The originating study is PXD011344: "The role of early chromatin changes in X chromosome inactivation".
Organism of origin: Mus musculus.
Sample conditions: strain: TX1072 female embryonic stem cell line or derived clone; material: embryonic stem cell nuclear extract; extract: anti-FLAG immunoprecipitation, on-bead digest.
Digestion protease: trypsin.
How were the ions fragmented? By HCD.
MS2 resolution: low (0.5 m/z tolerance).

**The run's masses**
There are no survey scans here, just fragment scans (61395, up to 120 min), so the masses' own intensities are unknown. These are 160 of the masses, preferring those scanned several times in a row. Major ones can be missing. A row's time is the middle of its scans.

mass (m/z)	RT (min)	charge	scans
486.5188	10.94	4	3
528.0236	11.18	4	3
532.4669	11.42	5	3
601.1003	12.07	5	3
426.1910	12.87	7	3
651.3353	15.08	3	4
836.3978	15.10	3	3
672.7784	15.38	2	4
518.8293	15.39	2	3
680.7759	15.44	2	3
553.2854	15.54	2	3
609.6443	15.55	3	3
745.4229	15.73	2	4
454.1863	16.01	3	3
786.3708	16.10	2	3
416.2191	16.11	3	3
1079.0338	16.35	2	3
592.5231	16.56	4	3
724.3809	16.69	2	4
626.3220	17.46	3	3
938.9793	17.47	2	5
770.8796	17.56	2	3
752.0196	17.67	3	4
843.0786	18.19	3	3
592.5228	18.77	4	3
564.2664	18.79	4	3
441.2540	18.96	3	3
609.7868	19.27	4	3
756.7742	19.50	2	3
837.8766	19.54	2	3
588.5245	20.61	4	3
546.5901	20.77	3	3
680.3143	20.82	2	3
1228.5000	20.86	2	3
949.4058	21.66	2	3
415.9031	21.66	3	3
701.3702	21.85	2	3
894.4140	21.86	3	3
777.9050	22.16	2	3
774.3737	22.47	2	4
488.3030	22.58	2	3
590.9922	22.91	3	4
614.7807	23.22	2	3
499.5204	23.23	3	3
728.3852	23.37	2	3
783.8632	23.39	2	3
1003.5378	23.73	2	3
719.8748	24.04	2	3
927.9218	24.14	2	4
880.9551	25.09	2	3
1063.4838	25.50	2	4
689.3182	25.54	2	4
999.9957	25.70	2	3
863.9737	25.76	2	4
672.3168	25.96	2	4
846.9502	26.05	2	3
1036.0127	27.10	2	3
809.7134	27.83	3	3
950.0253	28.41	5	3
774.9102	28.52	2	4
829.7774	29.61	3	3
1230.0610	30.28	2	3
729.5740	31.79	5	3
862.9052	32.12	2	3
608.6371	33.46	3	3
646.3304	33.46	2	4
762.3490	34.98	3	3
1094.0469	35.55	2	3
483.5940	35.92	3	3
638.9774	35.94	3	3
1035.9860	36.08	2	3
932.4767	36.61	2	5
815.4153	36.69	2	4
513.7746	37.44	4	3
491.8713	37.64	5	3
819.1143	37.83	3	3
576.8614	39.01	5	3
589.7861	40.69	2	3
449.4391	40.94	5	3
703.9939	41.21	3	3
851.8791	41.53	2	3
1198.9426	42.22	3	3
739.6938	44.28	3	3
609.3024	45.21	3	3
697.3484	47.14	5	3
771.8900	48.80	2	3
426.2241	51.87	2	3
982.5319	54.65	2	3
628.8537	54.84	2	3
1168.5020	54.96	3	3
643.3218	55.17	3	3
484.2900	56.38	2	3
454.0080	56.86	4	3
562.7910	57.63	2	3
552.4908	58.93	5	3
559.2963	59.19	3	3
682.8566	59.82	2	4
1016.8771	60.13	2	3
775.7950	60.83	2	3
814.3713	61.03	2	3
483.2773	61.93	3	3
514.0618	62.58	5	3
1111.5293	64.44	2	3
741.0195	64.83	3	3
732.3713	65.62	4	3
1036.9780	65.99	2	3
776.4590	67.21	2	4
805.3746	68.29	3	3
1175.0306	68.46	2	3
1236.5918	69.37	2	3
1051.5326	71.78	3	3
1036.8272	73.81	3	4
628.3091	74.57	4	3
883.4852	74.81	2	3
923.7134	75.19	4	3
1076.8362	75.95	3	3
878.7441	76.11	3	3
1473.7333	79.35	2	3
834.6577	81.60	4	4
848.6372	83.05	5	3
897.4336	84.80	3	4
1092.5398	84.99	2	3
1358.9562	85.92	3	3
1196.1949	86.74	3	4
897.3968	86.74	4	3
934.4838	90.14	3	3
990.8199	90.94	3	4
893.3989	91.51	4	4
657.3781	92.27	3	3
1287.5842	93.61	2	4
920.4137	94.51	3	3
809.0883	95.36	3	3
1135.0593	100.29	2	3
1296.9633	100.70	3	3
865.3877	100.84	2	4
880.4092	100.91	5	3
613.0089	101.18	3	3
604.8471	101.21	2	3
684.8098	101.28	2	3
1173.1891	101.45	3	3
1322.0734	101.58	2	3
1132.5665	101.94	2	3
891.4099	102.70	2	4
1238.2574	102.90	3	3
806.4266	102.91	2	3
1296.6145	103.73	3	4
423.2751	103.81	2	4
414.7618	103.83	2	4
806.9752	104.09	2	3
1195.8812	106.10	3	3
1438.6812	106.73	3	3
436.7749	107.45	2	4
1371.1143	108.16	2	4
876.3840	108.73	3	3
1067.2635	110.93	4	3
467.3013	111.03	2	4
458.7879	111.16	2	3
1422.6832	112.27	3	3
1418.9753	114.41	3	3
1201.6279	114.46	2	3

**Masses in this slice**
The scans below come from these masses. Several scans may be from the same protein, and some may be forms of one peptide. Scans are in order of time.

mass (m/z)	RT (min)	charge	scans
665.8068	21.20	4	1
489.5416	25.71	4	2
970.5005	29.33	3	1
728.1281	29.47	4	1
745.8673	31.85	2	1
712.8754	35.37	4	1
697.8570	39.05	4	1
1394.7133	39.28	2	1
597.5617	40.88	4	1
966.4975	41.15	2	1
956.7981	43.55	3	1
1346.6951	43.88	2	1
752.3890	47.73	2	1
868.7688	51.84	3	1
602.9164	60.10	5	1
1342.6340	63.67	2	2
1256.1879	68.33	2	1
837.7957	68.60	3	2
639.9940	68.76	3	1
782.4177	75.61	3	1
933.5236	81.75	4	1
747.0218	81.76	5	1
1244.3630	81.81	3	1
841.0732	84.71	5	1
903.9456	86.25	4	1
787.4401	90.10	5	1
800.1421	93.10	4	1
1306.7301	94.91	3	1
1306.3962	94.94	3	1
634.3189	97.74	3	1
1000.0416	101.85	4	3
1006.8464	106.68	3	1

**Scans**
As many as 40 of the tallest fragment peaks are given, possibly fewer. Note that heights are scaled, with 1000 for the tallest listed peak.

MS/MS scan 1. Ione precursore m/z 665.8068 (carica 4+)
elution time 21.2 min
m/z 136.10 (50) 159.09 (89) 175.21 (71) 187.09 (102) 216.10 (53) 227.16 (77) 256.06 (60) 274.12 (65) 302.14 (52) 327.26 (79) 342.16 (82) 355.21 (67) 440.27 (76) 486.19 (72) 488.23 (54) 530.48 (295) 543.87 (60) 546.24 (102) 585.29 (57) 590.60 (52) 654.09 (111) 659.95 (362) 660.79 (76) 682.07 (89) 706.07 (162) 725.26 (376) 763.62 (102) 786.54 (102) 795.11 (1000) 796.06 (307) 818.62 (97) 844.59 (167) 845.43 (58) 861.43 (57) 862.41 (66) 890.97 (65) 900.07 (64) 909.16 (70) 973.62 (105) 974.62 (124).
Best match: ADSVDPEMQVPENTASKGEGDAKER [0.99]
From: Nuclear receptor corepressor 1 (Ncor1, Q60974)
Identified fragments: 175.21 y1, 861.43 y8, 682.07 y13^2+, 795.11 y15^2+, 530.48 y15^3+, 844.59 y16^2+, 725.26 y20^3+, 763.62 y21^3+, 187.09 b2, 274.12 b3, 488.23 b5, 585.29 b6, 973.62 b9, 355.21 b4-H2O, 159.09 a2

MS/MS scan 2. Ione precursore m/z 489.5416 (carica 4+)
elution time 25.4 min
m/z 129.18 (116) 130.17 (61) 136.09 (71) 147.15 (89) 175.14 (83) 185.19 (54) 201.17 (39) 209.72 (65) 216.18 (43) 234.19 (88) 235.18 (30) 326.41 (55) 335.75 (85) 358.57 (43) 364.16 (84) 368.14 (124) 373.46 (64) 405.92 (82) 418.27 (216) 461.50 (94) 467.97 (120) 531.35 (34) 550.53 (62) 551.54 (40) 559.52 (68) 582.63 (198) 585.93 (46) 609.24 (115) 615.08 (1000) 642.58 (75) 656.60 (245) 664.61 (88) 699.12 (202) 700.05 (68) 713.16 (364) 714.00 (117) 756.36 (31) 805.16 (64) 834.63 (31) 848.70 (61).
Best match: LPTTRPTRPPPPLIPSSK [0.99]
From: Nuclear receptor corepressor 1 (Ncor1, Q60974)
Identified fragments: 147.15 y1, 234.19 y2, 418.27 y4, 209.72 y4^2+, 531.35 y5, 582.63 y16^3+, 615.08 y17^3+, 559.52 b10^2+, 405.92 b11^3+, 656.60 b12^2+, 713.16 b13^2+, 129.18 y1-H2O, 216.18 y2-H2O, 585.93 y11-H2O^2+, 550.53 b10-H2O^2+

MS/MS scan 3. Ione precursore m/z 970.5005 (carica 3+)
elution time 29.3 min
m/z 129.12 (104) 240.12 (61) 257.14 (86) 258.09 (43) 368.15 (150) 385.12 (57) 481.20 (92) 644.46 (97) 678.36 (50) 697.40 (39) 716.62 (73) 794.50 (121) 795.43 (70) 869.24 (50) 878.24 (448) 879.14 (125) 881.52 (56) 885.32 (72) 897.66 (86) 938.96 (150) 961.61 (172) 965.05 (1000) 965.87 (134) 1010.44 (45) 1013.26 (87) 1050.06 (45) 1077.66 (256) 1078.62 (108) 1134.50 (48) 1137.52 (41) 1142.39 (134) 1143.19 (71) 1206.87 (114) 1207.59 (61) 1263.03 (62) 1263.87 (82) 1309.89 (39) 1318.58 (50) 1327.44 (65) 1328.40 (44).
Best match: QQQLEEEAAKPPEPEKPVSPPPVEQK [0.99]
From: Nuclear receptor corepressor 1 (Ncor1, Q60974)
Identified fragments: 697.40 y6, 794.50 y7, 881.52 y8, 1077.66 y10, 716.62 y13^2+, 878.24 y16^2+, 1013.26 y19^2+, 1142.39 y21^2+, 1206.87 y22^2+, 1263.03 y23^2+, 1327.44 y24^2+, 257.14 b2, 385.12 b3, 644.46 b17^3+, 869.24 y16-H2O^2+, 240.12 b2-NH3, 368.15 b3-NH3, 481.20 b4-NH3, 1010.44 b9-NH3, 1137.52 b10-H2O, 129.12 y1-H2O or b2^2+, 795.43 y7 iso1, 1078.62 y10 iso1

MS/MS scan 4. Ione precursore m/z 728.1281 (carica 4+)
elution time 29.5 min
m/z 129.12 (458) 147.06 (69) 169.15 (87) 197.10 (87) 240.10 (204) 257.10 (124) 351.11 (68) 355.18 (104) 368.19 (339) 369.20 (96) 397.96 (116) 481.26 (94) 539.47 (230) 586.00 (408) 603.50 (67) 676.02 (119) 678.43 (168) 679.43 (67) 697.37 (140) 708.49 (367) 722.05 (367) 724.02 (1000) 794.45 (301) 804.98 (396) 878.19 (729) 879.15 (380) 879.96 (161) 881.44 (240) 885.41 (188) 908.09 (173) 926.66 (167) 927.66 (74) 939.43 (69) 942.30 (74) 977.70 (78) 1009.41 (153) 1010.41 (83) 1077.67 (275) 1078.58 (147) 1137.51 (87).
The same neutral mass as scan 3, at another charge and at about the same time. Recurring here: scan 3's b2, y6, y7, y8 and y16^2+.
Best match: QQQLEEEAAKPPEPEKPVSPPPVEQK [0.99]
From: Nuclear receptor corepressor 1 (Ncor1, Q60974)
Identified fragments: 147.06 y1, 697.37 y6, 794.45 y7, 397.96 y7^2+, 881.44 y8, 539.47 y10^2+, 603.50 y11^2+, 878.19 y16^2+, 586.00 y16^3+, 942.30 y17^2+, 977.70 y18^2+, 804.98 y22^3+, 257.10 b2, 885.41 b7, 129.12 y1-H2O, 240.10 b2-NH3, 368.19 b3-NH3, 481.26 b4-NH3, 939.43 b8-NH3, 1009.41 b9-H2O, 1137.51 b10-H2O, 908.09 b16-H2O^2+, 1077.67 y10 or y20^2+, 724.02 precursor-H2O^4+, 369.20 b3-NH3 iso1

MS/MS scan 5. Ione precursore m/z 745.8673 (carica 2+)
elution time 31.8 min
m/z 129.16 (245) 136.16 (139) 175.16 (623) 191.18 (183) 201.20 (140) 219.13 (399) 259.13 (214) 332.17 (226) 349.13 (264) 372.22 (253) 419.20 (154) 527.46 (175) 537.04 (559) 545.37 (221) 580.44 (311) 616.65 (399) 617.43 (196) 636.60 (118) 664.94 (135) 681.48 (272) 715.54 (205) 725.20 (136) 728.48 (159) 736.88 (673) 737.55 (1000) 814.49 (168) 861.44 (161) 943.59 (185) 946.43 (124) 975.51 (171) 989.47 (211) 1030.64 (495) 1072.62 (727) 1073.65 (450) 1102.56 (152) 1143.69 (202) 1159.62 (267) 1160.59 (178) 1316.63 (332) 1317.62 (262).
Best match: EELIQSMDRVDR [0.99]
From: Nuclear receptor corepressor 1 (Ncor1, Q60974)
Identified fragments: 175.16 y1, 545.37 y4, 616.65 y10^2+, 681.48 y11^2+, 259.13 b2, 372.22 b3, 946.43 b8, 1102.56 b9, 1316.63 b11, 861.44 y7-NH3, 989.47 y8-NH3, 814.49 b7-NH3, 736.88 precursor-H2O^2+, 1317.62 b11 iso1

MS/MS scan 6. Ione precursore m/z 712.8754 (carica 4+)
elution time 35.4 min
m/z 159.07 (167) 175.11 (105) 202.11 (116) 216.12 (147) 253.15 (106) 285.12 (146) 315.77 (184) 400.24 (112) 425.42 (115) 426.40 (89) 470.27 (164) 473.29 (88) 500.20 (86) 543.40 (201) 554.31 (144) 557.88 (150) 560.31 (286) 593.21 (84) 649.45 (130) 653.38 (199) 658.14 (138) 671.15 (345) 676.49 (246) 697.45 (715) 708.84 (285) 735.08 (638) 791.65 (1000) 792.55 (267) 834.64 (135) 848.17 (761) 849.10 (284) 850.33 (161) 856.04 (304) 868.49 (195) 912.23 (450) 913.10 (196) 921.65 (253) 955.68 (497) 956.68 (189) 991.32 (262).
Best match: SSHIEVSQASQLLQQQQQQQQLRR [0.99]
From: a variant or close relative of Nuclear receptor corepressor 1 (Ncor1, Q60974)
Identified fragments: 671.15 y10^2+, 735.08 y11^2+, 791.65 y12^2+, 848.17 y13^2+, 912.23 y14^2+, 955.68 y15^2+, 991.32 y16^2+, 425.42 b4, 554.31 b5, 653.38 b6, 868.49 b8, 470.27 b9^2+, 175.11 y1 or b2

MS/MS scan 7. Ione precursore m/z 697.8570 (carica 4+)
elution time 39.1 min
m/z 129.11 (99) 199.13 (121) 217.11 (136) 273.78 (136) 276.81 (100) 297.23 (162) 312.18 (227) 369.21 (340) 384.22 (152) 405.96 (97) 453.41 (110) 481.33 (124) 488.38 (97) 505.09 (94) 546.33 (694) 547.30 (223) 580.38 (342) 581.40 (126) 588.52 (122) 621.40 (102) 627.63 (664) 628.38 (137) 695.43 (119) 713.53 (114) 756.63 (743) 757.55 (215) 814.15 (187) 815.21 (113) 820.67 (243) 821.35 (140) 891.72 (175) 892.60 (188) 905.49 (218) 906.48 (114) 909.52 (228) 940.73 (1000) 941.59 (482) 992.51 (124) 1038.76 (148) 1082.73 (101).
Best match: ESIPAKSPVPGVDPVVSHSPFDPHHR [0.90]
From: a variant or close relative of Nuclear receptor corepressor 1 (Ncor1, Q60974)
Identified fragments: 312.18 y2, 546.33 y4, 273.78 y4^2+, 905.49 y7, 453.41 y7^2+, 992.51 y8, 756.63 y13^2+, 814.15 y14^2+, 940.73 y17^2+, 627.63 y17^3+, 1038.76 y19^2+, 217.11 b2, 713.53 b7, 405.96 b8^2+, 909.52 b9, 199.13 b2-H2O, 695.43 b7-H2O, 820.67 y23^3+ or b24-H2O^3+, 547.30 y4 iso1, 906.48 y7 iso1

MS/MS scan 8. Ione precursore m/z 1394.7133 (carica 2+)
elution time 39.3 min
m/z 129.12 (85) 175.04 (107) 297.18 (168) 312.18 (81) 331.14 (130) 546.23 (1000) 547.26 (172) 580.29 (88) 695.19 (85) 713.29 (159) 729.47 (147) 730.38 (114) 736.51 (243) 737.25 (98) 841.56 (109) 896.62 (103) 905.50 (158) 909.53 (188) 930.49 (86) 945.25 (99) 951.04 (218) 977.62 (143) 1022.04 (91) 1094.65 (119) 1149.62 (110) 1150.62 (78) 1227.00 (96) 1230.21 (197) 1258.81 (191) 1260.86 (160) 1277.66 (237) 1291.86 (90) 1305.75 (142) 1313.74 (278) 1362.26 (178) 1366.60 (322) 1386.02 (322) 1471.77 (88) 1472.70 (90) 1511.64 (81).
Same neutral mass as scan 7, in a different charge state and at about the same time. Recurring here: scan 7's b7, b9, y2, y4 and y7.
Best match: ESIPAKSPVPGVDPVVSHSPFDPHHR [0.90]
From: a variant or close relative of Nuclear receptor corepressor 1 (Ncor1, Q60974)
Identified fragments: 175.04 y1, 312.18 y2, 546.23 y4, 905.50 y7, 1511.64 y13, 713.29 b7, 909.53 b9, 1277.66 b13, 695.19 b7-H2O, 1230.21 y23^2+ or b24-H2O^2+, 1386.02 precursor-H2O^2+, 547.26 y4 iso1

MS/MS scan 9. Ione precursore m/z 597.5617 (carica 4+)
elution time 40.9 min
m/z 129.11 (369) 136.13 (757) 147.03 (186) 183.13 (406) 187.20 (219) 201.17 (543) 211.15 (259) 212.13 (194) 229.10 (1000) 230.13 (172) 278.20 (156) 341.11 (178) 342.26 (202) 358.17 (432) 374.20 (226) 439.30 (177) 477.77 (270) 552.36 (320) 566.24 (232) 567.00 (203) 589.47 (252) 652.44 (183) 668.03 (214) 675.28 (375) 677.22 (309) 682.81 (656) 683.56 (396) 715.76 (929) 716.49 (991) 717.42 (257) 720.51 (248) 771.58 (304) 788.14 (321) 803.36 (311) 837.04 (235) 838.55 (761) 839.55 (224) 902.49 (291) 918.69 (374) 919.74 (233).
Best match: VELPLYNQPSDTKVYHENIK [0.99]
From: Nuclear receptor corepressor 1 (Ncor1, Q60974)
Identified fragments: 147.03 y1, 374.20 y3, 803.36 y6, 902.49 y7, 566.24 y9^2+, 715.76 y12^2+, 477.77 y12^3+, 837.04 y14^2+, 918.69 y15^2+, 682.81 y17^3+, 720.51 y18^3+, 229.10 b2, 342.26 b3, 439.30 b4, 552.36 b5, 129.11 y1-H2O, 211.15 b2-H2O, 201.17 a2, 136.13 imm. Y

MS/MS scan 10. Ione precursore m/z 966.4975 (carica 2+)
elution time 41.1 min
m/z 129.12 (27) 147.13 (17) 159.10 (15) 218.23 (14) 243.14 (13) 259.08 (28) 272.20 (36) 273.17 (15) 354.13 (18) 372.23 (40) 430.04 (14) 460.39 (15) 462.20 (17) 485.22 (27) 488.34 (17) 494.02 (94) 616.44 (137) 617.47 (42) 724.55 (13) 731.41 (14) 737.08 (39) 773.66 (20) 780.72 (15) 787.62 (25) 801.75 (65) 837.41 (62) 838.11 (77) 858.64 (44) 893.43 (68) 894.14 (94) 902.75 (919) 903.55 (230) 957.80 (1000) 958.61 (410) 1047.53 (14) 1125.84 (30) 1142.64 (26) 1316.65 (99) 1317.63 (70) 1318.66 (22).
Compared with scan 5, the neutral mass is about 441.26 Da heavier. Shared peaks include scan 5's b2, b3 and b11. Shifted by that mass, divided by the ion's charge: that scan's y1 to 616.44 (y5 here), y10^2+ to 837.41 (y14^2+ here).
Best match: EELIQSMDRVDREIAK [0.99]
From: Nuclear receptor corepressor 1 (Ncor1, Q60974)
Identified fragments: 147.13 y1, 218.23 y2, 460.39 y4, 616.44 y5, 731.41 y6, 494.02 y8^2+, 837.41 y14^2+, 259.08 b2, 372.23 b3, 485.22 b4, 1316.65 b11, 737.08 b12^2+, 129.12 y1-H2O, 957.80 precursor-H2O^2+, 617.47 y5 iso1, 1317.63 b11 iso1

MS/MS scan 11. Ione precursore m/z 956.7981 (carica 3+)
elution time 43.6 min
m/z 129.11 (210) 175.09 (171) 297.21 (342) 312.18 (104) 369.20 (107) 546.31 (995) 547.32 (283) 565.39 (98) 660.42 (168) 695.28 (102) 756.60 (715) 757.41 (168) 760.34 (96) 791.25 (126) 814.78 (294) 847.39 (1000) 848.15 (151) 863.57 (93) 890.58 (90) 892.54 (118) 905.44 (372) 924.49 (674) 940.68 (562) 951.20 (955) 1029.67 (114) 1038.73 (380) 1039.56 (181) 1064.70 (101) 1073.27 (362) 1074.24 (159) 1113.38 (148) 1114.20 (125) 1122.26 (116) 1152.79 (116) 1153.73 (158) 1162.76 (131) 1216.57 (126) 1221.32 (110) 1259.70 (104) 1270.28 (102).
Compared with scan 8, the neutral mass is about 79.96 Da heavier. The peaks in common include that scan's y1, y2, y4 and y7.
Best match: ESIPAKS(ph)PVPGVDPVVSHSPFDPHHR [0.75] / ES(ph)IPAKSPVPGVDPVVSHSPFDPHHR [0.15]
The fragments leave the site open.
From: a variant or close relative of Nuclear receptor corepressor 1 (Ncor1, Q60974)
Identified fragments (top candidate): 175.09 y1, 312.18 y2, 546.31 y4, 905.44 y7, 565.39 y9^2+, 1216.57 y10, 756.60 y13^2+, 863.57 y15^2+, 940.68 y17^2+, 660.42 y18^3+, 1038.73 y19^2+, 1122.26 y20^2+, 847.39 y23^3+, 1029.67 y19-H2O^2+, 1073.27 y20-H3PO4^2+, 695.28 b7-H3PO4, 1259.70 b13-H3PO4, 791.25 y21^3+ or y6-NH3, 814.78 y22^3+ or y23-H3PO4^3+, 1221.32 y23-H3PO4^2+ or y22^2+, 1270.28 y23^2+ or b24-H2O^2+, 924.49 precursor-H3PO4^3+, 951.20 precursor-H2O^3+, 547.32 y4 iso1

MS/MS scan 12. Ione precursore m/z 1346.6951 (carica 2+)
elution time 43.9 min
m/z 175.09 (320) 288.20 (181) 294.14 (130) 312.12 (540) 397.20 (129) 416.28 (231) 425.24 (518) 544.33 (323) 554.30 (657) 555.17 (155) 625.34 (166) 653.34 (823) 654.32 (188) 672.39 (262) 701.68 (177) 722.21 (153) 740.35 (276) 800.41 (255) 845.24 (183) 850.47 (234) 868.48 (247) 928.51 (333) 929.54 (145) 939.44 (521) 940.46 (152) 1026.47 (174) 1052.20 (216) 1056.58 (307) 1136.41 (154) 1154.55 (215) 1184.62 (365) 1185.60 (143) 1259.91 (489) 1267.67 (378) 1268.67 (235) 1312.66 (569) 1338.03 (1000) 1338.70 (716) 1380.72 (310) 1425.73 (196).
Relative to scan 6, this peptide measures about 156.10 Da lighter. The peaks in common include that scan's b4, b5, b6 and b8.
Best match: SSHIEVSQASQLLQQQQQQQQLR [0.99]
From: a variant or close relative of Nuclear receptor corepressor 1 (Ncor1, Q60974)
Identified fragments: 288.20 y2, 416.28 y3, 544.33 y4, 672.39 y5, 800.41 y6, 928.51 y7, 1056.58 y8, 1184.62 y9, 1312.66 y10, 1425.73 y11, 312.12 b3, 425.24 b4, 554.30 b5, 653.34 b6, 740.35 b7, 868.48 b8, 939.44 b9, 1026.47 b10, 1154.55 b11, 1267.67 b12, 1380.72 b13, 294.14 b3-H2O, 722.21 b7-H2O, 850.47 b8-H2O, 397.20 a4, 625.34 a6, 175.09 y1 or b2, 1259.91 y21^2+ or b22^2+, 1338.03 precursor-H2O^2+, 555.17 b5 iso1, 654.32 b6 iso1, 929.54 y7 iso1, 940.46 b9 iso1, 1185.60 y9 iso1, 1268.67 b12 iso1

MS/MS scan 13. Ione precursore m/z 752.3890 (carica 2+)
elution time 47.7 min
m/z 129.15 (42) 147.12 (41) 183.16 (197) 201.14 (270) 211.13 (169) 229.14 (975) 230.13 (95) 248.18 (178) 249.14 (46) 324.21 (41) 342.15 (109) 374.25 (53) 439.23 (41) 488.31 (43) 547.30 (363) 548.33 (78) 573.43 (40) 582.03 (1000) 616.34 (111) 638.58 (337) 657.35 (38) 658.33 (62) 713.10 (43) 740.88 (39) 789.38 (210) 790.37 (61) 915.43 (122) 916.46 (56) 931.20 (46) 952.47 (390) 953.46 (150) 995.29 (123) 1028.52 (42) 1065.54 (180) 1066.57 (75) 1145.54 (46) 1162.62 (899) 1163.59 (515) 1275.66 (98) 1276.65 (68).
Relative to scan 9, the neutral mass is about 883.45 Da lighter. The peaks in common include that scan's b2, b3, b4 and y1.
Best match: VELPLYNQPSDTK [0.99]
From: Nuclear receptor corepressor 1 (Ncor1, Q60974)
Identified fragments: 147.12 y1, 248.18 y2, 547.30 y5, 789.38 y7, 952.47 y8, 1065.54 y9, 1162.62 y10, 582.03 y10^2+, 1275.66 y11, 638.58 y11^2+, 229.14 b2, 342.15 b3, 439.23 b4, 129.15 y1-H2O, 657.35 y6-H2O, 658.33 y6-NH3, 1145.54 y10-NH3, 211.13 b2-H2O, 324.21 b3-H2O, 201.14 a2, 548.33 y5 iso1, 790.37 y7 iso1, 953.46 y8 iso1, 1066.57 y9 iso1, 1163.59 y10 iso1, 1276.65 y11 iso1

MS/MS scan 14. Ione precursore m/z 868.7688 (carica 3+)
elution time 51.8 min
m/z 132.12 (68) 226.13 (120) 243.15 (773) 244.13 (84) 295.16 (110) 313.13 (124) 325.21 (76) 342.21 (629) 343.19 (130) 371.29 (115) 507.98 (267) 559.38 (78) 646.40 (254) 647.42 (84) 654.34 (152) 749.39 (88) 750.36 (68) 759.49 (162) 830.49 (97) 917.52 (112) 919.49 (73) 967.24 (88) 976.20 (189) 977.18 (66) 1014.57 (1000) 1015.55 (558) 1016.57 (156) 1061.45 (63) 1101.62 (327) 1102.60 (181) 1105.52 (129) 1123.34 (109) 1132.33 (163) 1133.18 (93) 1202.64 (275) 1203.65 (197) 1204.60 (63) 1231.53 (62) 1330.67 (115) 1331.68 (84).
Best match: NQVPSQPSTSTFQTSPSALSSTPVR [0.99]
From: a variant or close relative of Nuclear receptor corepressor 1 (Ncor1, Q60974)
Identified fragments: 371.29 y3, 559.38 y5, 646.40 y6, 759.49 y7, 830.49 y8, 917.52 y9, 1014.57 y10, 507.98 y10^2+, 1101.62 y11, 1202.64 y12, 1330.67 y13, 976.20 y19^2+, 1132.33 y22^2+, 243.15 b2, 342.21 b3, 654.34 b6, 967.24 y19-H2O^2+, 226.13 b2-NH3, 325.21 b3-NH3, 647.42 y6 iso1, 1015.55 y10 iso1, 1102.60 y11 iso1, 1203.65 y12 iso1, 1331.68 y13 iso1

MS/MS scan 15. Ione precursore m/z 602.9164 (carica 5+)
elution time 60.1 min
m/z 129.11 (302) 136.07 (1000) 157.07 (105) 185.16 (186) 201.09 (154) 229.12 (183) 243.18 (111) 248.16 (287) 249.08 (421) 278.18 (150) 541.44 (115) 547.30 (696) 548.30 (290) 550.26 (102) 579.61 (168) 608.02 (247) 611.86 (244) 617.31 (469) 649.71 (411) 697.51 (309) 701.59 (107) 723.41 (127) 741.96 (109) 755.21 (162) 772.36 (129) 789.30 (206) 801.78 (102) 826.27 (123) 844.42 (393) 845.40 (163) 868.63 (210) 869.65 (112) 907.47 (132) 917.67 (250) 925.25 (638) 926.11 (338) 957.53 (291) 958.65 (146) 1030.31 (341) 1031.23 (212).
Compared with scan 13, this peptide measures about 1506.78 Da heavier. Recurring here: scan 13's y2, y5 and y7.
Best match: AEEAHKIFEGLGPKVELPLYNQPSDTK [0.90]
From: Nuclear receptor corepressor 1 (Ncor1, Q60974)
Identified fragments: 248.16 y2, 547.30 y5, 789.30 y7, 201.09 b2, 868.63 b16^2+, 579.61 b16^3+, 925.25 b17^2+, 617.31 b17^3+, 649.71 b18^3+, 1030.31 b19^2+, 129.11 y1-H2O, 772.36 y7-NH3, 136.07 imm. Y, 548.30 y5 iso1

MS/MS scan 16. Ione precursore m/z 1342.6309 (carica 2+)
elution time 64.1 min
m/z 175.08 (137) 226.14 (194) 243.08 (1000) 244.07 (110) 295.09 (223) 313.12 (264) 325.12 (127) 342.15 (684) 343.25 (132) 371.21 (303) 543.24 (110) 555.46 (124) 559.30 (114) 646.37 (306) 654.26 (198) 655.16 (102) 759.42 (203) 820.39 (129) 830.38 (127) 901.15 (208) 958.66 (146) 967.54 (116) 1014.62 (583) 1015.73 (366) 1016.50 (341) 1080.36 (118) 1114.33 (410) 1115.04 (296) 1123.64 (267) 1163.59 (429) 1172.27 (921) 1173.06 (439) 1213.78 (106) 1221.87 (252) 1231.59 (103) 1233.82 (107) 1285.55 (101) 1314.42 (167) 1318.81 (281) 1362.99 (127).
Compared with scan 14, the neutral mass is about 79.96 Da heavier. The peaks in common include scan 14's b3, b6, y3, y5, y6, y7, y8 and y10. Moved by the same mass, divided by the ion's charge: scan 14's y22^2+ to 1172.27.
Best match: NQVPSQPSTSTFQTS(ph)PSALSSTPVR [0.90]
From: a variant or close relative of Nuclear receptor corepressor 1 (Ncor1, Q60974)
Identified fragments: 175.08 y1, 371.21 y3, 559.30 y5, 646.37 y6, 759.42 y7, 830.38 y8, 1014.62 y10, 967.54 y18^2+, 1123.64 y21^2+, 1172.27 y22^2+, 1221.87 y23^2+, 1285.55 y24^2+, 243.08 b2, 342.15 b3, 654.26 b6, 958.66 y18-H2O^2+, 226.14 b2-NH3, 325.12 b3-NH3, 820.39 b8-H2O, 655.16 b6 iso1, 1015.73 y10 iso1

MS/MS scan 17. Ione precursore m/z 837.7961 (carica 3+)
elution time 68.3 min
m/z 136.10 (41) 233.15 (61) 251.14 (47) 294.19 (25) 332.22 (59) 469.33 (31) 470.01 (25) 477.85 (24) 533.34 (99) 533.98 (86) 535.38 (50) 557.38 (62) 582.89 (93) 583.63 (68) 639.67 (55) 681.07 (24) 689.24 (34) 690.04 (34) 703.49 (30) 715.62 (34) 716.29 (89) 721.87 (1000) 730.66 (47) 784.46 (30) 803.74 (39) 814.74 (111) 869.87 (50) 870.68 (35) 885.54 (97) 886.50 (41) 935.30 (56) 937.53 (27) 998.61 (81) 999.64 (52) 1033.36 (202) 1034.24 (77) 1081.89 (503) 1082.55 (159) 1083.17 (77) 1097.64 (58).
Best match: YSVPPVLQPAPHQVITNLPEGVR [0.99]
From: a variant or close relative of Nuclear receptor corepressor 1 (Ncor1, Q60974)
Identified fragments: 557.38 y5, 784.46 y7, 885.54 y8, 998.61 y9, 1097.64 y10, 730.66 y13^2+, 814.74 y15^2+, 935.30 y17^2+, 1033.36 y19^2+, 1081.89 y20^2+, 251.14 b2, 233.15 b2-H2O, 332.22 b3-H2O, 1082.55 b20-H2O^2+ or b20-NH3^2+, 886.50 y8 iso1, 999.64 y9 iso1

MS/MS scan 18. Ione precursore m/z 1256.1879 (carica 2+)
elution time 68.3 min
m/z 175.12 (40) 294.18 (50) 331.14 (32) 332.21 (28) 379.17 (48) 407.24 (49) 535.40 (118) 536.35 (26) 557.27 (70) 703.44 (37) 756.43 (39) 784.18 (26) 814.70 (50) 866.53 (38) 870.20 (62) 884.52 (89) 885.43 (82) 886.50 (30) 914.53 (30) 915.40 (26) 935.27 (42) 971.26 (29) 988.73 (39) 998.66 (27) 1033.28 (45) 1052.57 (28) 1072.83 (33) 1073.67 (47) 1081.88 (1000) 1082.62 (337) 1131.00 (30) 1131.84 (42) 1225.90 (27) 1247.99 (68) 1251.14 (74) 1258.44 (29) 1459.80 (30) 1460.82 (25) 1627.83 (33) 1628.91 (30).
The same neutral mass as scan 17, in a different charge state and at about the same time. Shared peaks include scan 17's y5, y8, y9, y19^2+ and y20^2+.
Best match: YSVPPVLQPAPHQVITNLPEGVR [0.99]
From: a variant or close relative of Nuclear receptor corepressor 1 (Ncor1, Q60974)
Identified fragments: 175.12 y1, 331.14 y3, 557.27 y5, 885.43 y8, 998.66 y9, 1459.80 y13, 1627.83 y15, 1033.28 y19^2+, 1081.88 y20^2+, 756.43 b7, 884.52 b8, 1052.57 b10, 866.53 b8-H2O, 886.50 y8 iso1, 1460.82 y13 iso1, 1628.91 y15 iso1

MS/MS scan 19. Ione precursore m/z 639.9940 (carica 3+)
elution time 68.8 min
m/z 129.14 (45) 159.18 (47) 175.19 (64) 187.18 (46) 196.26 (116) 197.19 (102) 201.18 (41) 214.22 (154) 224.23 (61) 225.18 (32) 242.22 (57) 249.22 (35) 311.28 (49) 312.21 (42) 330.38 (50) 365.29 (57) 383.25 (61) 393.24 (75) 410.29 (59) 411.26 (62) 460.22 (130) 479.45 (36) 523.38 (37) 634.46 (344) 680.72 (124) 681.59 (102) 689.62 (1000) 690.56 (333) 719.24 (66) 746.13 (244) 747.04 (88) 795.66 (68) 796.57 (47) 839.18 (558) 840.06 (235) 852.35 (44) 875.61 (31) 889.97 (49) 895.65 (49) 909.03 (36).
Best match: QLSVIPPMMFDAEQRR [0.90]
From: Nuclear receptor corepressor 1 (Ncor1, Q60974)
Identified fragments: 175.19 y1, 330.38 y5^2+, 689.62 y11^2+, 460.22 y11^3+, 746.13 y12^2+, 795.66 y13^2+, 839.18 y14^2+, 895.65 y15^2+, 242.22 b2, 224.23 b2-H2O, 410.29 b4-H2O, 411.26 b4-NH3, 523.38 b5-H2O, 214.22 a2, 680.72 y11-H2O^2+ or y11-NH3^2+

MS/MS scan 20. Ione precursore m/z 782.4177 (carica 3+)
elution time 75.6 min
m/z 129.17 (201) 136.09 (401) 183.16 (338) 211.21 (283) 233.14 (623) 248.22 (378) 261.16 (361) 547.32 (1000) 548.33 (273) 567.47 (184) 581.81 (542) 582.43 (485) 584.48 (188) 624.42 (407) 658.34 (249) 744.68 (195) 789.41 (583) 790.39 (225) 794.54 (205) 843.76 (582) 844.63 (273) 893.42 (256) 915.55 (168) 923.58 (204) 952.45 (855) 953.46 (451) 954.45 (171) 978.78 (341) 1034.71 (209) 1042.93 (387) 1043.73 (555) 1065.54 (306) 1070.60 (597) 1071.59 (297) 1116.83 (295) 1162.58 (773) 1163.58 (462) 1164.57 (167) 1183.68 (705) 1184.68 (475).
Against scan 15, this peptide measures about 665.31 Da lighter. Recurring here: scan 15's y2, y5 and y7.
Best match: IFEGLGPKVELPLYNQPSDTK [0.99]
From: Nuclear receptor corepressor 1 (Ncor1, Q60974)
Identified fragments: 248.22 y2, 547.32 y5, 789.41 y7, 952.45 y8, 1065.54 y9, 1162.58 y10, 581.81 y10^2+, 893.42 y16^2+, 978.78 y18^2+, 1042.93 y19^2+, 1116.83 y20^2+, 261.16 b2, 1070.60 b10, 1183.68 b11, 129.17 y1-H2O, 658.34 y6-NH3, 923.58 b9-H2O, 233.14 a2, 136.09 imm. Y, 548.33 y5 iso1, 790.39 y7 iso1, 953.46 y8 iso1, 1071.59 b10 iso1, 1163.58 y10 iso1, 1184.68 b11 iso1

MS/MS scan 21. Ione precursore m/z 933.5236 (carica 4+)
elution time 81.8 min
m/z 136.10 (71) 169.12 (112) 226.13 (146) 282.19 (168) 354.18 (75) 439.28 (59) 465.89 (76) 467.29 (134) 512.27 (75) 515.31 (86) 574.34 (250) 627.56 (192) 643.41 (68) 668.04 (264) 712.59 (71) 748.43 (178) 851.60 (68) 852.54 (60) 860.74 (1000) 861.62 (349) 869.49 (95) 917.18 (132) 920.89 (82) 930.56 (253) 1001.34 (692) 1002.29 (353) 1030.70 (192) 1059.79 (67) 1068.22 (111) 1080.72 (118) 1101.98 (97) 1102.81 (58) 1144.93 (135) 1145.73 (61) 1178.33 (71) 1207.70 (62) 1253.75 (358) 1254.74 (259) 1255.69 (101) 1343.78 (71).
Best match: ISVETISSLRGSITQGTPALPQAGIPTEALVKGPVSR [0.90]
From: Nuclear receptor corepressor 1 (Ncor1, Q60974)
Identified fragments: 515.31 y5, 1253.75 y12, 627.56 y12^2+, 748.43 y15^2+, 860.74 y17^2+, 917.18 y18^2+, 1001.34 y20^2+, 668.04 y20^3+, 1030.70 y31^3+, 1068.22 y32^3+, 1101.98 y33^3+, 930.56 b9, 465.89 b9^2+, 1343.78 b13, 282.19 b3-H2O, 512.27 b5-H2O, 1254.74 y12 iso1

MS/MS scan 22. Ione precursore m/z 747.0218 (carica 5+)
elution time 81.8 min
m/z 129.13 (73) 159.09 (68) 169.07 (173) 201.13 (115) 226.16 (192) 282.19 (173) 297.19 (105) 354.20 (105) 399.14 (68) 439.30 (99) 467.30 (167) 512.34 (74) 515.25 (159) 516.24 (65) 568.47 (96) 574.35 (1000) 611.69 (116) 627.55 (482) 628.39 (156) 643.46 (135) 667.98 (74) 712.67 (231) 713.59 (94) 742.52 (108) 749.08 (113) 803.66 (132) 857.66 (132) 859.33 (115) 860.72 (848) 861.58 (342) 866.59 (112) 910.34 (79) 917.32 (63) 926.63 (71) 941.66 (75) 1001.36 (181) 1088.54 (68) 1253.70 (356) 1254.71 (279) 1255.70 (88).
The same neutral mass as scan 21, in a different charge state and at about the same time. Recurring here: scan 21's y5, y12, y12^2+, y17^2+, y18^2+ and y20^3+.
Best match: ISVETISSLRGSITQGTPALPQAGIPTEALVKGPVSR [0.90]
From: Nuclear receptor corepressor 1 (Ncor1, Q60974)
Identified fragments: 515.25 y5, 643.46 y6, 742.52 y7, 926.63 y9, 1253.70 y12, 627.55 y12^2+, 712.67 y14^2+, 860.72 y17^2+, 917.32 y18^2+, 611.69 y18^3+, 667.98 y20^3+, 201.13 b2, 282.19 b3-H2O, 512.34 b5-H2O, 1001.36 y20^2+ or y30^3+, 516.24 y5 iso1, 1254.71 y12 iso1

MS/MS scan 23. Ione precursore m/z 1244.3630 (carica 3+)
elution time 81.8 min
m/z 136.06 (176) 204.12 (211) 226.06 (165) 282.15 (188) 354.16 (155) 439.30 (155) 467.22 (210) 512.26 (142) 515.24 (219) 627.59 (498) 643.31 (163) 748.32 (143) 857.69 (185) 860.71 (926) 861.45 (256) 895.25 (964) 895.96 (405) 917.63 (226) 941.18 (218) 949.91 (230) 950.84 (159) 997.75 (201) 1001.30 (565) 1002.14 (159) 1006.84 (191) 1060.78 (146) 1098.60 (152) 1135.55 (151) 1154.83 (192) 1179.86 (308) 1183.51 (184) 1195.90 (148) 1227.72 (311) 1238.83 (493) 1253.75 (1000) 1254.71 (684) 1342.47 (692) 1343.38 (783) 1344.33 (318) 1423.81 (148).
The same neutral mass as scan 21, at another charge and at about the same time. The peaks in common include that scan's y5, y12, y12^2+, y15^2+ and y17^2+.
Best match: ISVETISSLRGSITQGTPALPQAGIPTEALVKGPVSR [0.90]
From: Nuclear receptor corepressor 1 (Ncor1, Q60974)
Identified fragments: 515.24 y5, 1253.75 y12, 627.59 y12^2+, 1423.81 y14, 748.32 y15^2+, 860.71 y17^2+, 949.91 b19^2+, 1006.84 b20^2+, 1154.83 b23^2+, 1183.51 b24^2+, 282.15 b3-H2O, 512.26 b5-H2O, 941.18 b19-H2O^2+, 997.75 b20-H2O^2+, 643.31 y6 or b6, 1001.30 y20^2+ or y30^3+, 1135.55 y23-NH3^2+ or y23-H2O^2+, 1254.71 y12 iso1

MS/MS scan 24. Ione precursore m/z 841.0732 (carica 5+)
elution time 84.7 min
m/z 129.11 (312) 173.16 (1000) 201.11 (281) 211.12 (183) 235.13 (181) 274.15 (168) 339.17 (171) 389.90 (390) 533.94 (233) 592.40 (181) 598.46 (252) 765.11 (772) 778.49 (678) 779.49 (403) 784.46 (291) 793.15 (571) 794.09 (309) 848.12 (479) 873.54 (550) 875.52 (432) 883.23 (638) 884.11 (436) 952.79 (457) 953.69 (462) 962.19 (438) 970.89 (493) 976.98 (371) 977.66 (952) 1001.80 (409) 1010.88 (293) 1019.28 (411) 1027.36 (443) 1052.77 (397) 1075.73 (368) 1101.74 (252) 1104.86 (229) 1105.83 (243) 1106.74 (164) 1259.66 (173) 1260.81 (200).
Best match: QRVFPMDAKPSLLTPPGSILISSPIKPNPLDLPQLQHR [0.60]
From: a variant or close relative of Nuclear receptor corepressor 1 (Ncor1, Q60974), if the peptide is right
Identified fragments: 778.49 y6, 389.90 y6^2+, 1027.36 y18^2+, 1260.81 y23^2+, 793.15 b14^2+, 962.19 b18^2+, 1101.74 y9-H2O, 873.54 y7-H2O or y24^3+, 779.49 y6 iso1

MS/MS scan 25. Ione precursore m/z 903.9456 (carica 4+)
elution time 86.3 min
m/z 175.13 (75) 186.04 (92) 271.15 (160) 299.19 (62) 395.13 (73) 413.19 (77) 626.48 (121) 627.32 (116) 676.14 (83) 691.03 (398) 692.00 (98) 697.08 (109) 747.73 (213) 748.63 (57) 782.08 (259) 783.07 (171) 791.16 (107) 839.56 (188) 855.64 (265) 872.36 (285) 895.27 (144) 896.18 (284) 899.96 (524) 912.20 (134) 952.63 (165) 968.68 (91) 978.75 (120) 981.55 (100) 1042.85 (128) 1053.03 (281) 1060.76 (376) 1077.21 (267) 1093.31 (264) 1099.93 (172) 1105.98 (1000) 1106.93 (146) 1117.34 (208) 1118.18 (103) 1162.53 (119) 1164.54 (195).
Best match: GAGLSATIARSEHEISEIIDGLSEQENNEKQMR [0.99]
From: Nuclear receptor corepressor 1 (Ncor1, Q60974)
Identified fragments: 175.13 y1, 697.08 y11^2+, 839.56 y14^2+, 896.18 y15^2+, 952.63 y16^2+, 1117.34 y19^2+, 981.55 y25^3+, 1053.03 y27^3+, 1105.98 y29^3+, 1162.53 y31^3+, 186.04 b3, 299.19 b4, 626.48 b13^2+, 691.03 b14^2+, 747.73 b15^2+, 791.16 b16^2+, 855.64 b17^2+, 912.20 b18^2+, 968.68 b19^2+, 271.15 a4, 782.08 y13^2+ or b16-H2O^2+, 1060.76 y18^2+ or b30^3+

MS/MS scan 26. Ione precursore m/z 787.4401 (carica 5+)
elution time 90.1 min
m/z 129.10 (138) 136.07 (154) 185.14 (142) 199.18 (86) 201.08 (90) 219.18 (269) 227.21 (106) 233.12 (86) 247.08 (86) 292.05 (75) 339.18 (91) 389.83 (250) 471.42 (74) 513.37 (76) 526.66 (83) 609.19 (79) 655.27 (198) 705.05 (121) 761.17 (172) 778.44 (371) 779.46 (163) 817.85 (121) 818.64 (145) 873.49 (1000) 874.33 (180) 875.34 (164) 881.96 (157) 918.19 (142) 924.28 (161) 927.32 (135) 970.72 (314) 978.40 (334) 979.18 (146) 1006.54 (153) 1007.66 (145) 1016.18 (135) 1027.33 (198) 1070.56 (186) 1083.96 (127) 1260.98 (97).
Best match: VFPM(ox)DAKPSLLTPPGSILISSPIKPNPLDLPQLQHR [0.90]
From: a variant or close relative of Nuclear receptor corepressor 1 (Ncor1, Q60974)
Identified fragments: 778.44 y6, 389.83 y6^2+, 1006.54 y8, 609.19 y10^2+, 927.32 y16^2+, 970.72 y17^2+, 1027.33 y18^2+, 1083.96 y19^2+, 1260.98 y23^2+, 247.08 b2, 339.18 b6^2+, 219.18 a2, 873.49 y7-H2O or y24^3+, 779.46 y6 iso1

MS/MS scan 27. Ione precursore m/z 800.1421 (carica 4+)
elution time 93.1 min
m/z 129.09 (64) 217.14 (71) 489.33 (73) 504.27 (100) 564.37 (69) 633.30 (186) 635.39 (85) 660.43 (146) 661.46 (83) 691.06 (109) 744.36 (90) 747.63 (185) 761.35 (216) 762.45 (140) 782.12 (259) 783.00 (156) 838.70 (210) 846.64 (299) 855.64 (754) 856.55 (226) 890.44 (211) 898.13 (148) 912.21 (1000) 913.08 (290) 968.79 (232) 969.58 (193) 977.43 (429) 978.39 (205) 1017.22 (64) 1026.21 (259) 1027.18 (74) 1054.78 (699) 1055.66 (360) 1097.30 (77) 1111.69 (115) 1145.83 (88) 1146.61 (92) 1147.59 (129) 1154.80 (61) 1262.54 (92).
Compared with scan 25, the neutral mass is about 415.21 Da lighter. Shared peaks include scan 25's b14^2+, b15^2+, b17^2+, b18^2+ and b19^2+. Shifted by that mass, divided by the ion's charge: scan 25's y11^2+ to 489.33 (y8^2+ here).
Best match: GAGLSATIARSEHEISEIIDGLSEQENNEK [0.90]
From: Nuclear receptor corepressor 1 (Ncor1, Q60974)
Identified fragments: 504.27 y4, 633.30 y5, 761.35 y6, 890.44 y7, 977.43 y8, 489.33 y8^2+, 1147.59 y10, 1262.54 y11, 691.06 b14^2+, 747.63 b15^2+, 855.64 b17^2+, 912.21 b18^2+, 968.79 b19^2+, 1026.21 b20^2+, 1054.78 b21^2+, 1154.80 b23^2+, 744.36 y6-NH3, 782.12 b16-H2O^2+, 846.64 b17-H2O^2+, 1017.22 b20-H2O^2+, 1145.83 b23-H2O^2+, 978.39 y8 iso1

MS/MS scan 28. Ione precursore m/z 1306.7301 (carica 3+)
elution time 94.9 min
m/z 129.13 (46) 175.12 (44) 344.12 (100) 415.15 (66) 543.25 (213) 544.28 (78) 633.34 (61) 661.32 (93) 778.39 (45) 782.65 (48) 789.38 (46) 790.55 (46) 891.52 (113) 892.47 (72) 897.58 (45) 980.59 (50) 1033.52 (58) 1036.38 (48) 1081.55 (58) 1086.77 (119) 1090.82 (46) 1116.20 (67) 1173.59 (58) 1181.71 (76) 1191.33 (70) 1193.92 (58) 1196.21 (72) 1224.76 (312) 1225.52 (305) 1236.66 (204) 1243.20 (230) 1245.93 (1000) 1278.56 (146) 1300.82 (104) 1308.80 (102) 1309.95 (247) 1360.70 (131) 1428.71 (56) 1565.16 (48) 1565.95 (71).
Best match: VFPMDAKPSLLTPPGSILISSPIKPNPLDLPQLQHR picked at isotope +1 [0.45] / VFPMDAKPSLLTPPGSILISSPIKPN(deam)PLDLPQLQHR [0.20] / VFPMDAKPSLLTPPGSILISSPIKPNPLDLPQLQ(deam)HR [0.05] / VFPMDAKPSLLTPPGSILISSPIKPNPLDLPQ(deam)LQHR [0.05]
From: a variant or close relative of Nuclear receptor corepressor 1 (Ncor1, Q60974), if the peptide is right
Identified fragments (top candidate): 175.12 y1, 778.39 y6, 891.52 y7, 1565.16 y29^2+, 1224.76 y34^3+, 344.12 b3, 661.32 b6, 789.38 b7, 1033.52 b20^2+, 1245.93 b24^2+, 980.59 b19-H2O^2+, 1116.20 b22-H2O^2+, 1236.66 b24-H2O^2+, 633.34 a6, 1086.77 b10 or y30^3+, 892.47 y7 iso1

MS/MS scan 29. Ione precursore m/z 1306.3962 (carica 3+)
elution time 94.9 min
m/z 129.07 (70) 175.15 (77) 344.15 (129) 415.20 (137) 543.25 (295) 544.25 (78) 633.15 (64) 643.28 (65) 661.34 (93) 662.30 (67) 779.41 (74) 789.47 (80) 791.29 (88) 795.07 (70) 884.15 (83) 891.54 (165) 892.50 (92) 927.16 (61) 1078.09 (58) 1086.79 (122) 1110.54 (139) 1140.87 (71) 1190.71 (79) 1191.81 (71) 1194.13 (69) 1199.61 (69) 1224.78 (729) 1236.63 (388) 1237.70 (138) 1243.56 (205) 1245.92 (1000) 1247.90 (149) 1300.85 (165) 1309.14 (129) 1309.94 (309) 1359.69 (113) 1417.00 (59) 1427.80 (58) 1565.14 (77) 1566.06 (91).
Best match: VFPMDAKPSLLTPPGSILISSPIKPNPLDLPQLQHR [0.90]
From: a variant or close relative of Nuclear receptor corepressor 1 (Ncor1, Q60974)
Identified fragments: 175.15 y1, 891.54 y7, 1427.80 y12, 927.16 y16^2+, 1309.14 y24^2+, 1359.69 y25^2+, 1565.14 y29^2+, 1224.78 y34^3+, 344.15 b3, 661.34 b6, 789.47 b7, 1245.92 b24^2+, 643.28 b6-H2O, 1236.63 b24-H2O^2+, 1086.79 b10 or y30^3+, 892.50 y7 iso1

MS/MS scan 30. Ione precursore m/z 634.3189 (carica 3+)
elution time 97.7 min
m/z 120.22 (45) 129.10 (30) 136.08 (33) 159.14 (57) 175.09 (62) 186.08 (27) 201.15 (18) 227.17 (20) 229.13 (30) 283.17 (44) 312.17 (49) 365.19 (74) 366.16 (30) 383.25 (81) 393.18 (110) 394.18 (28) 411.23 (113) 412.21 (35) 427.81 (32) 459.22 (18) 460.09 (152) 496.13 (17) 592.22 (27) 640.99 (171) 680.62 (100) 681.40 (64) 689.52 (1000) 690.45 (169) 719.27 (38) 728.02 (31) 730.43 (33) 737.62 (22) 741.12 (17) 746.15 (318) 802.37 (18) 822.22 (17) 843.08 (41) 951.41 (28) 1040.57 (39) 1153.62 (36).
Compared with scan 19, the neutral mass is about 17.03 Da lighter. Recurring here: scan 19's y1, y11^2+, y11^3+ and y12^2+.
Best match: (pyro)-QLSVIPPMMFDAEQRR [0.90]
From: Nuclear receptor corepressor 1 (Ncor1, Q60974)
Identified fragments: 175.09 y1, 459.22 y3, 592.22 y9^2+, 640.99 y10^2+, 427.81 y10^3+, 689.52 y11^2+, 460.09 y11^3+, 746.15 y12^2+, 312.17 b3, 411.23 b4, 680.62 y11-H2O^2+, 393.18 b4-H2O, 383.25 a4, 120.22 imm. F, 412.21 b4 iso1

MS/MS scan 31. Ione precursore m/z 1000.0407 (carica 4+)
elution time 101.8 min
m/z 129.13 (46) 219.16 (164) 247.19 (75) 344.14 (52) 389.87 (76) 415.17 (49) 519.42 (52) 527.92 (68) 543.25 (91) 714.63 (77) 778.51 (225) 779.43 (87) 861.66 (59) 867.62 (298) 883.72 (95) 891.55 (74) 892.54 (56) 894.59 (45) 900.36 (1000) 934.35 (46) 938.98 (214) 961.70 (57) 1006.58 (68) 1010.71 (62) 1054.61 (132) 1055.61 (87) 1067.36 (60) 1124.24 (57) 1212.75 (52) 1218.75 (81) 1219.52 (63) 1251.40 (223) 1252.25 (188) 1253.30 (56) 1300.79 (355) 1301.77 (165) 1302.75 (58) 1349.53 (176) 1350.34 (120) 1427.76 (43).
Compared with scan 29, the neutral mass is about 79.97 Da heavier. The peaks in common include that scan's b3, y7 and y12. Moved by the same mass, divided by the ion's charge: scan 29's y24^2+ to 1349.53, y34^3+ to 1251.40.
Best match: VFPMDAKPSLLTPPGSILISS(ph)PIKPNPLDLPQLQHR [0.70] / VFPMDAKPSLLTPPGSILIS(ph)SPIKPNPLDLPQLQHR [0.15]
The fragments leave the site open.
From: a variant or close relative of Nuclear receptor corepressor 1 (Ncor1, Q60974)
Identified fragments (top candidate): 778.51 y6, 389.87 y6^2+, 891.55 y7, 1006.58 y8, 1427.76 y12, 714.63 y12^2+, 883.72 y15^2+, 1010.71 y17^2+, 1349.53 y24^2+, 1251.40 y34^3+, 247.19 b2, 344.14 b3, 961.70 y17-H3PO4^2+, 219.16 a2, 867.62 y23^3+ or b17-H2O^2+, 1218.75 y33^3+ or y34-H3PO4^3+, 1300.79 y23^2+ or b12, 779.43 y6 iso1

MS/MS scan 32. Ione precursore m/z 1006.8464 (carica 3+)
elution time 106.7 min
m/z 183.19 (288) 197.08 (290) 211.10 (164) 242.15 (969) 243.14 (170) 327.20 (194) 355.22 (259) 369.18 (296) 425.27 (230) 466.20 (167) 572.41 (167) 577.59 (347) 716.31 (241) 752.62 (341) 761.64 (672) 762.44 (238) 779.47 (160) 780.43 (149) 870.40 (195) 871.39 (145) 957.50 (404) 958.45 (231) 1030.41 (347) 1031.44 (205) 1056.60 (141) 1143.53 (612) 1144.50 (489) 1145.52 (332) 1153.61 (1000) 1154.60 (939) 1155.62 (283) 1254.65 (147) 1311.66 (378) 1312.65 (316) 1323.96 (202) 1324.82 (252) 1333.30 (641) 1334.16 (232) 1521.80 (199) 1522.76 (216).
Best match: AAVIPPMVSCTPCNIPIGTPVSGYALYQR [0.90]
From: Nuclear receptor corepressor 1 (Ncor1, Q60974)
Identified fragments: 466.20 y3, 870.40 y7, 957.50 y8, 1056.60 y9, 1153.61 y10, 577.59 y10^2+, 1254.65 y11, 1311.66 y12, 1521.80 y14, 761.64 y14^2+, 242.15 b3, 355.22 b4, 779.47 b8, 752.62 y14-H2O^2+, 327.20 a4, 958.45 y8 iso1, 1312.65 y12 iso1, 1522.76 y14 iso1

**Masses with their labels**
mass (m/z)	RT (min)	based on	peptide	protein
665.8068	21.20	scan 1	ADSVDPEMQVPENTASKGEGDAKER	Ncor1
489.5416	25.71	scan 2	LPTTRPTRPPPPLIPSSK	Ncor1
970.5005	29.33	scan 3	QQQLEEEAAKPPEPEKPVSPPPVEQK	Ncor1
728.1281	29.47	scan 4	QQQLEEEAAKPPEPEKPVSPPPVEQK	Ncor1
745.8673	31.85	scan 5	EELIQSMDRVDR	Ncor1
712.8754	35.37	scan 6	SSHIEVSQASQLLQQQQQQQQLRR	a variant or close relative of Ncor1
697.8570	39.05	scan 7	ESIPAKSPVPGVDPVVSHSPFDPHHR	a variant or close relative of Ncor1
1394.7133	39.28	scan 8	ESIPAKSPVPGVDPVVSHSPFDPHHR	a variant or close relative of Ncor1
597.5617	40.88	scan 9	VELPLYNQPSDTKVYHENIK	Ncor1
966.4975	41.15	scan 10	EELIQSMDRVDREIAK	Ncor1
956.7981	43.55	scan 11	ESIPAKS(ph)PVPGVDPVVSHSPFDPHHR (site uncertain)	a variant or close relative of Ncor1
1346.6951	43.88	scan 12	SSHIEVSQASQLLQQQQQQQQLR	a variant or close relative of Ncor1
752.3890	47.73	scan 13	VELPLYNQPSDTK	Ncor1
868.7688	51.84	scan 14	NQVPSQPSTSTFQTSPSALSSTPVR	a variant or close relative of Ncor1
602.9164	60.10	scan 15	AEEAHKIFEGLGPKVELPLYNQPSDTK	Ncor1
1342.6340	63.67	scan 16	NQVPSQPSTSTFQTS(ph)PSALSSTPVR	a variant or close relative of Ncor1
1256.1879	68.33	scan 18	YSVPPVLQPAPHQVITNLPEGVR	a variant or close relative of Ncor1
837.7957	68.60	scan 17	YSVPPVLQPAPHQVITNLPEGVR	a variant or close relative of Ncor1
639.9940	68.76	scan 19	QLSVIPPMMFDAEQRR	Ncor1
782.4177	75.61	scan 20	IFEGLGPKVELPLYNQPSDTK	Ncor1
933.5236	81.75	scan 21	ISVETISSLRGSITQGTPALPQAGIPTEALVKGPVSR	Ncor1
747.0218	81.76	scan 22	ISVETISSLRGSITQGTPALPQAGIPTEALVKGPVSR	Ncor1
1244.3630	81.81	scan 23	ISVETISSLRGSITQGTPALPQAGIPTEALVKGPVSR	Ncor1
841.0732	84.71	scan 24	QRVFPMDAKPSLLTPPGSILISSPIKPNPLDLPQLQHR (uncertain)	a variant or close relative of Ncor1, if the peptide is right
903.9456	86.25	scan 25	GAGLSATIARSEHEISEIIDGLSEQENNEKQMR	Ncor1
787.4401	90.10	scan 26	VFPM(ox)DAKPSLLTPPGSILISSPIKPNPLDLPQLQHR	a variant or close relative of Ncor1
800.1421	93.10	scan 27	GAGLSATIARSEHEISEIIDGLSEQENNEK	Ncor1
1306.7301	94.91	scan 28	VFPMDAKPSLLTPPGSILISSPIKPNPLDLPQLQHR picked at isotope +1 (only a guess)	a variant or close relative of Ncor1, if the peptide is right
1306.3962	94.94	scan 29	VFPMDAKPSLLTPPGSILISSPIKPNPLDLPQLQHR	a variant or close relative of Ncor1
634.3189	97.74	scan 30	(pyro)-QLSVIPPMMFDAEQRR	Ncor1
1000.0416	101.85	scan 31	VFPMDAKPSLLTPPGSILISS(ph)PIKPNPLDLPQLQHR (site uncertain)	a variant or close relative of Ncor1
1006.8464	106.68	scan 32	AAVIPPMVSCTPCNIPIGTPVSGYALYQR	Ncor1

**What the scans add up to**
- Scans 1, 2, 3, 4, 5, 6, 7, 8, 9, 10, 11, 12, 13, 14, 15, 16, 17, 18, 19, 20, 21, 22, 23, 25, 26, 27, 29, 30, 31 and 32: 20 peptides of Nuclear receptor corepressor 1 (Ncor1, Q60974) or of its close relatives. Scans 24 and 28 may belong here too.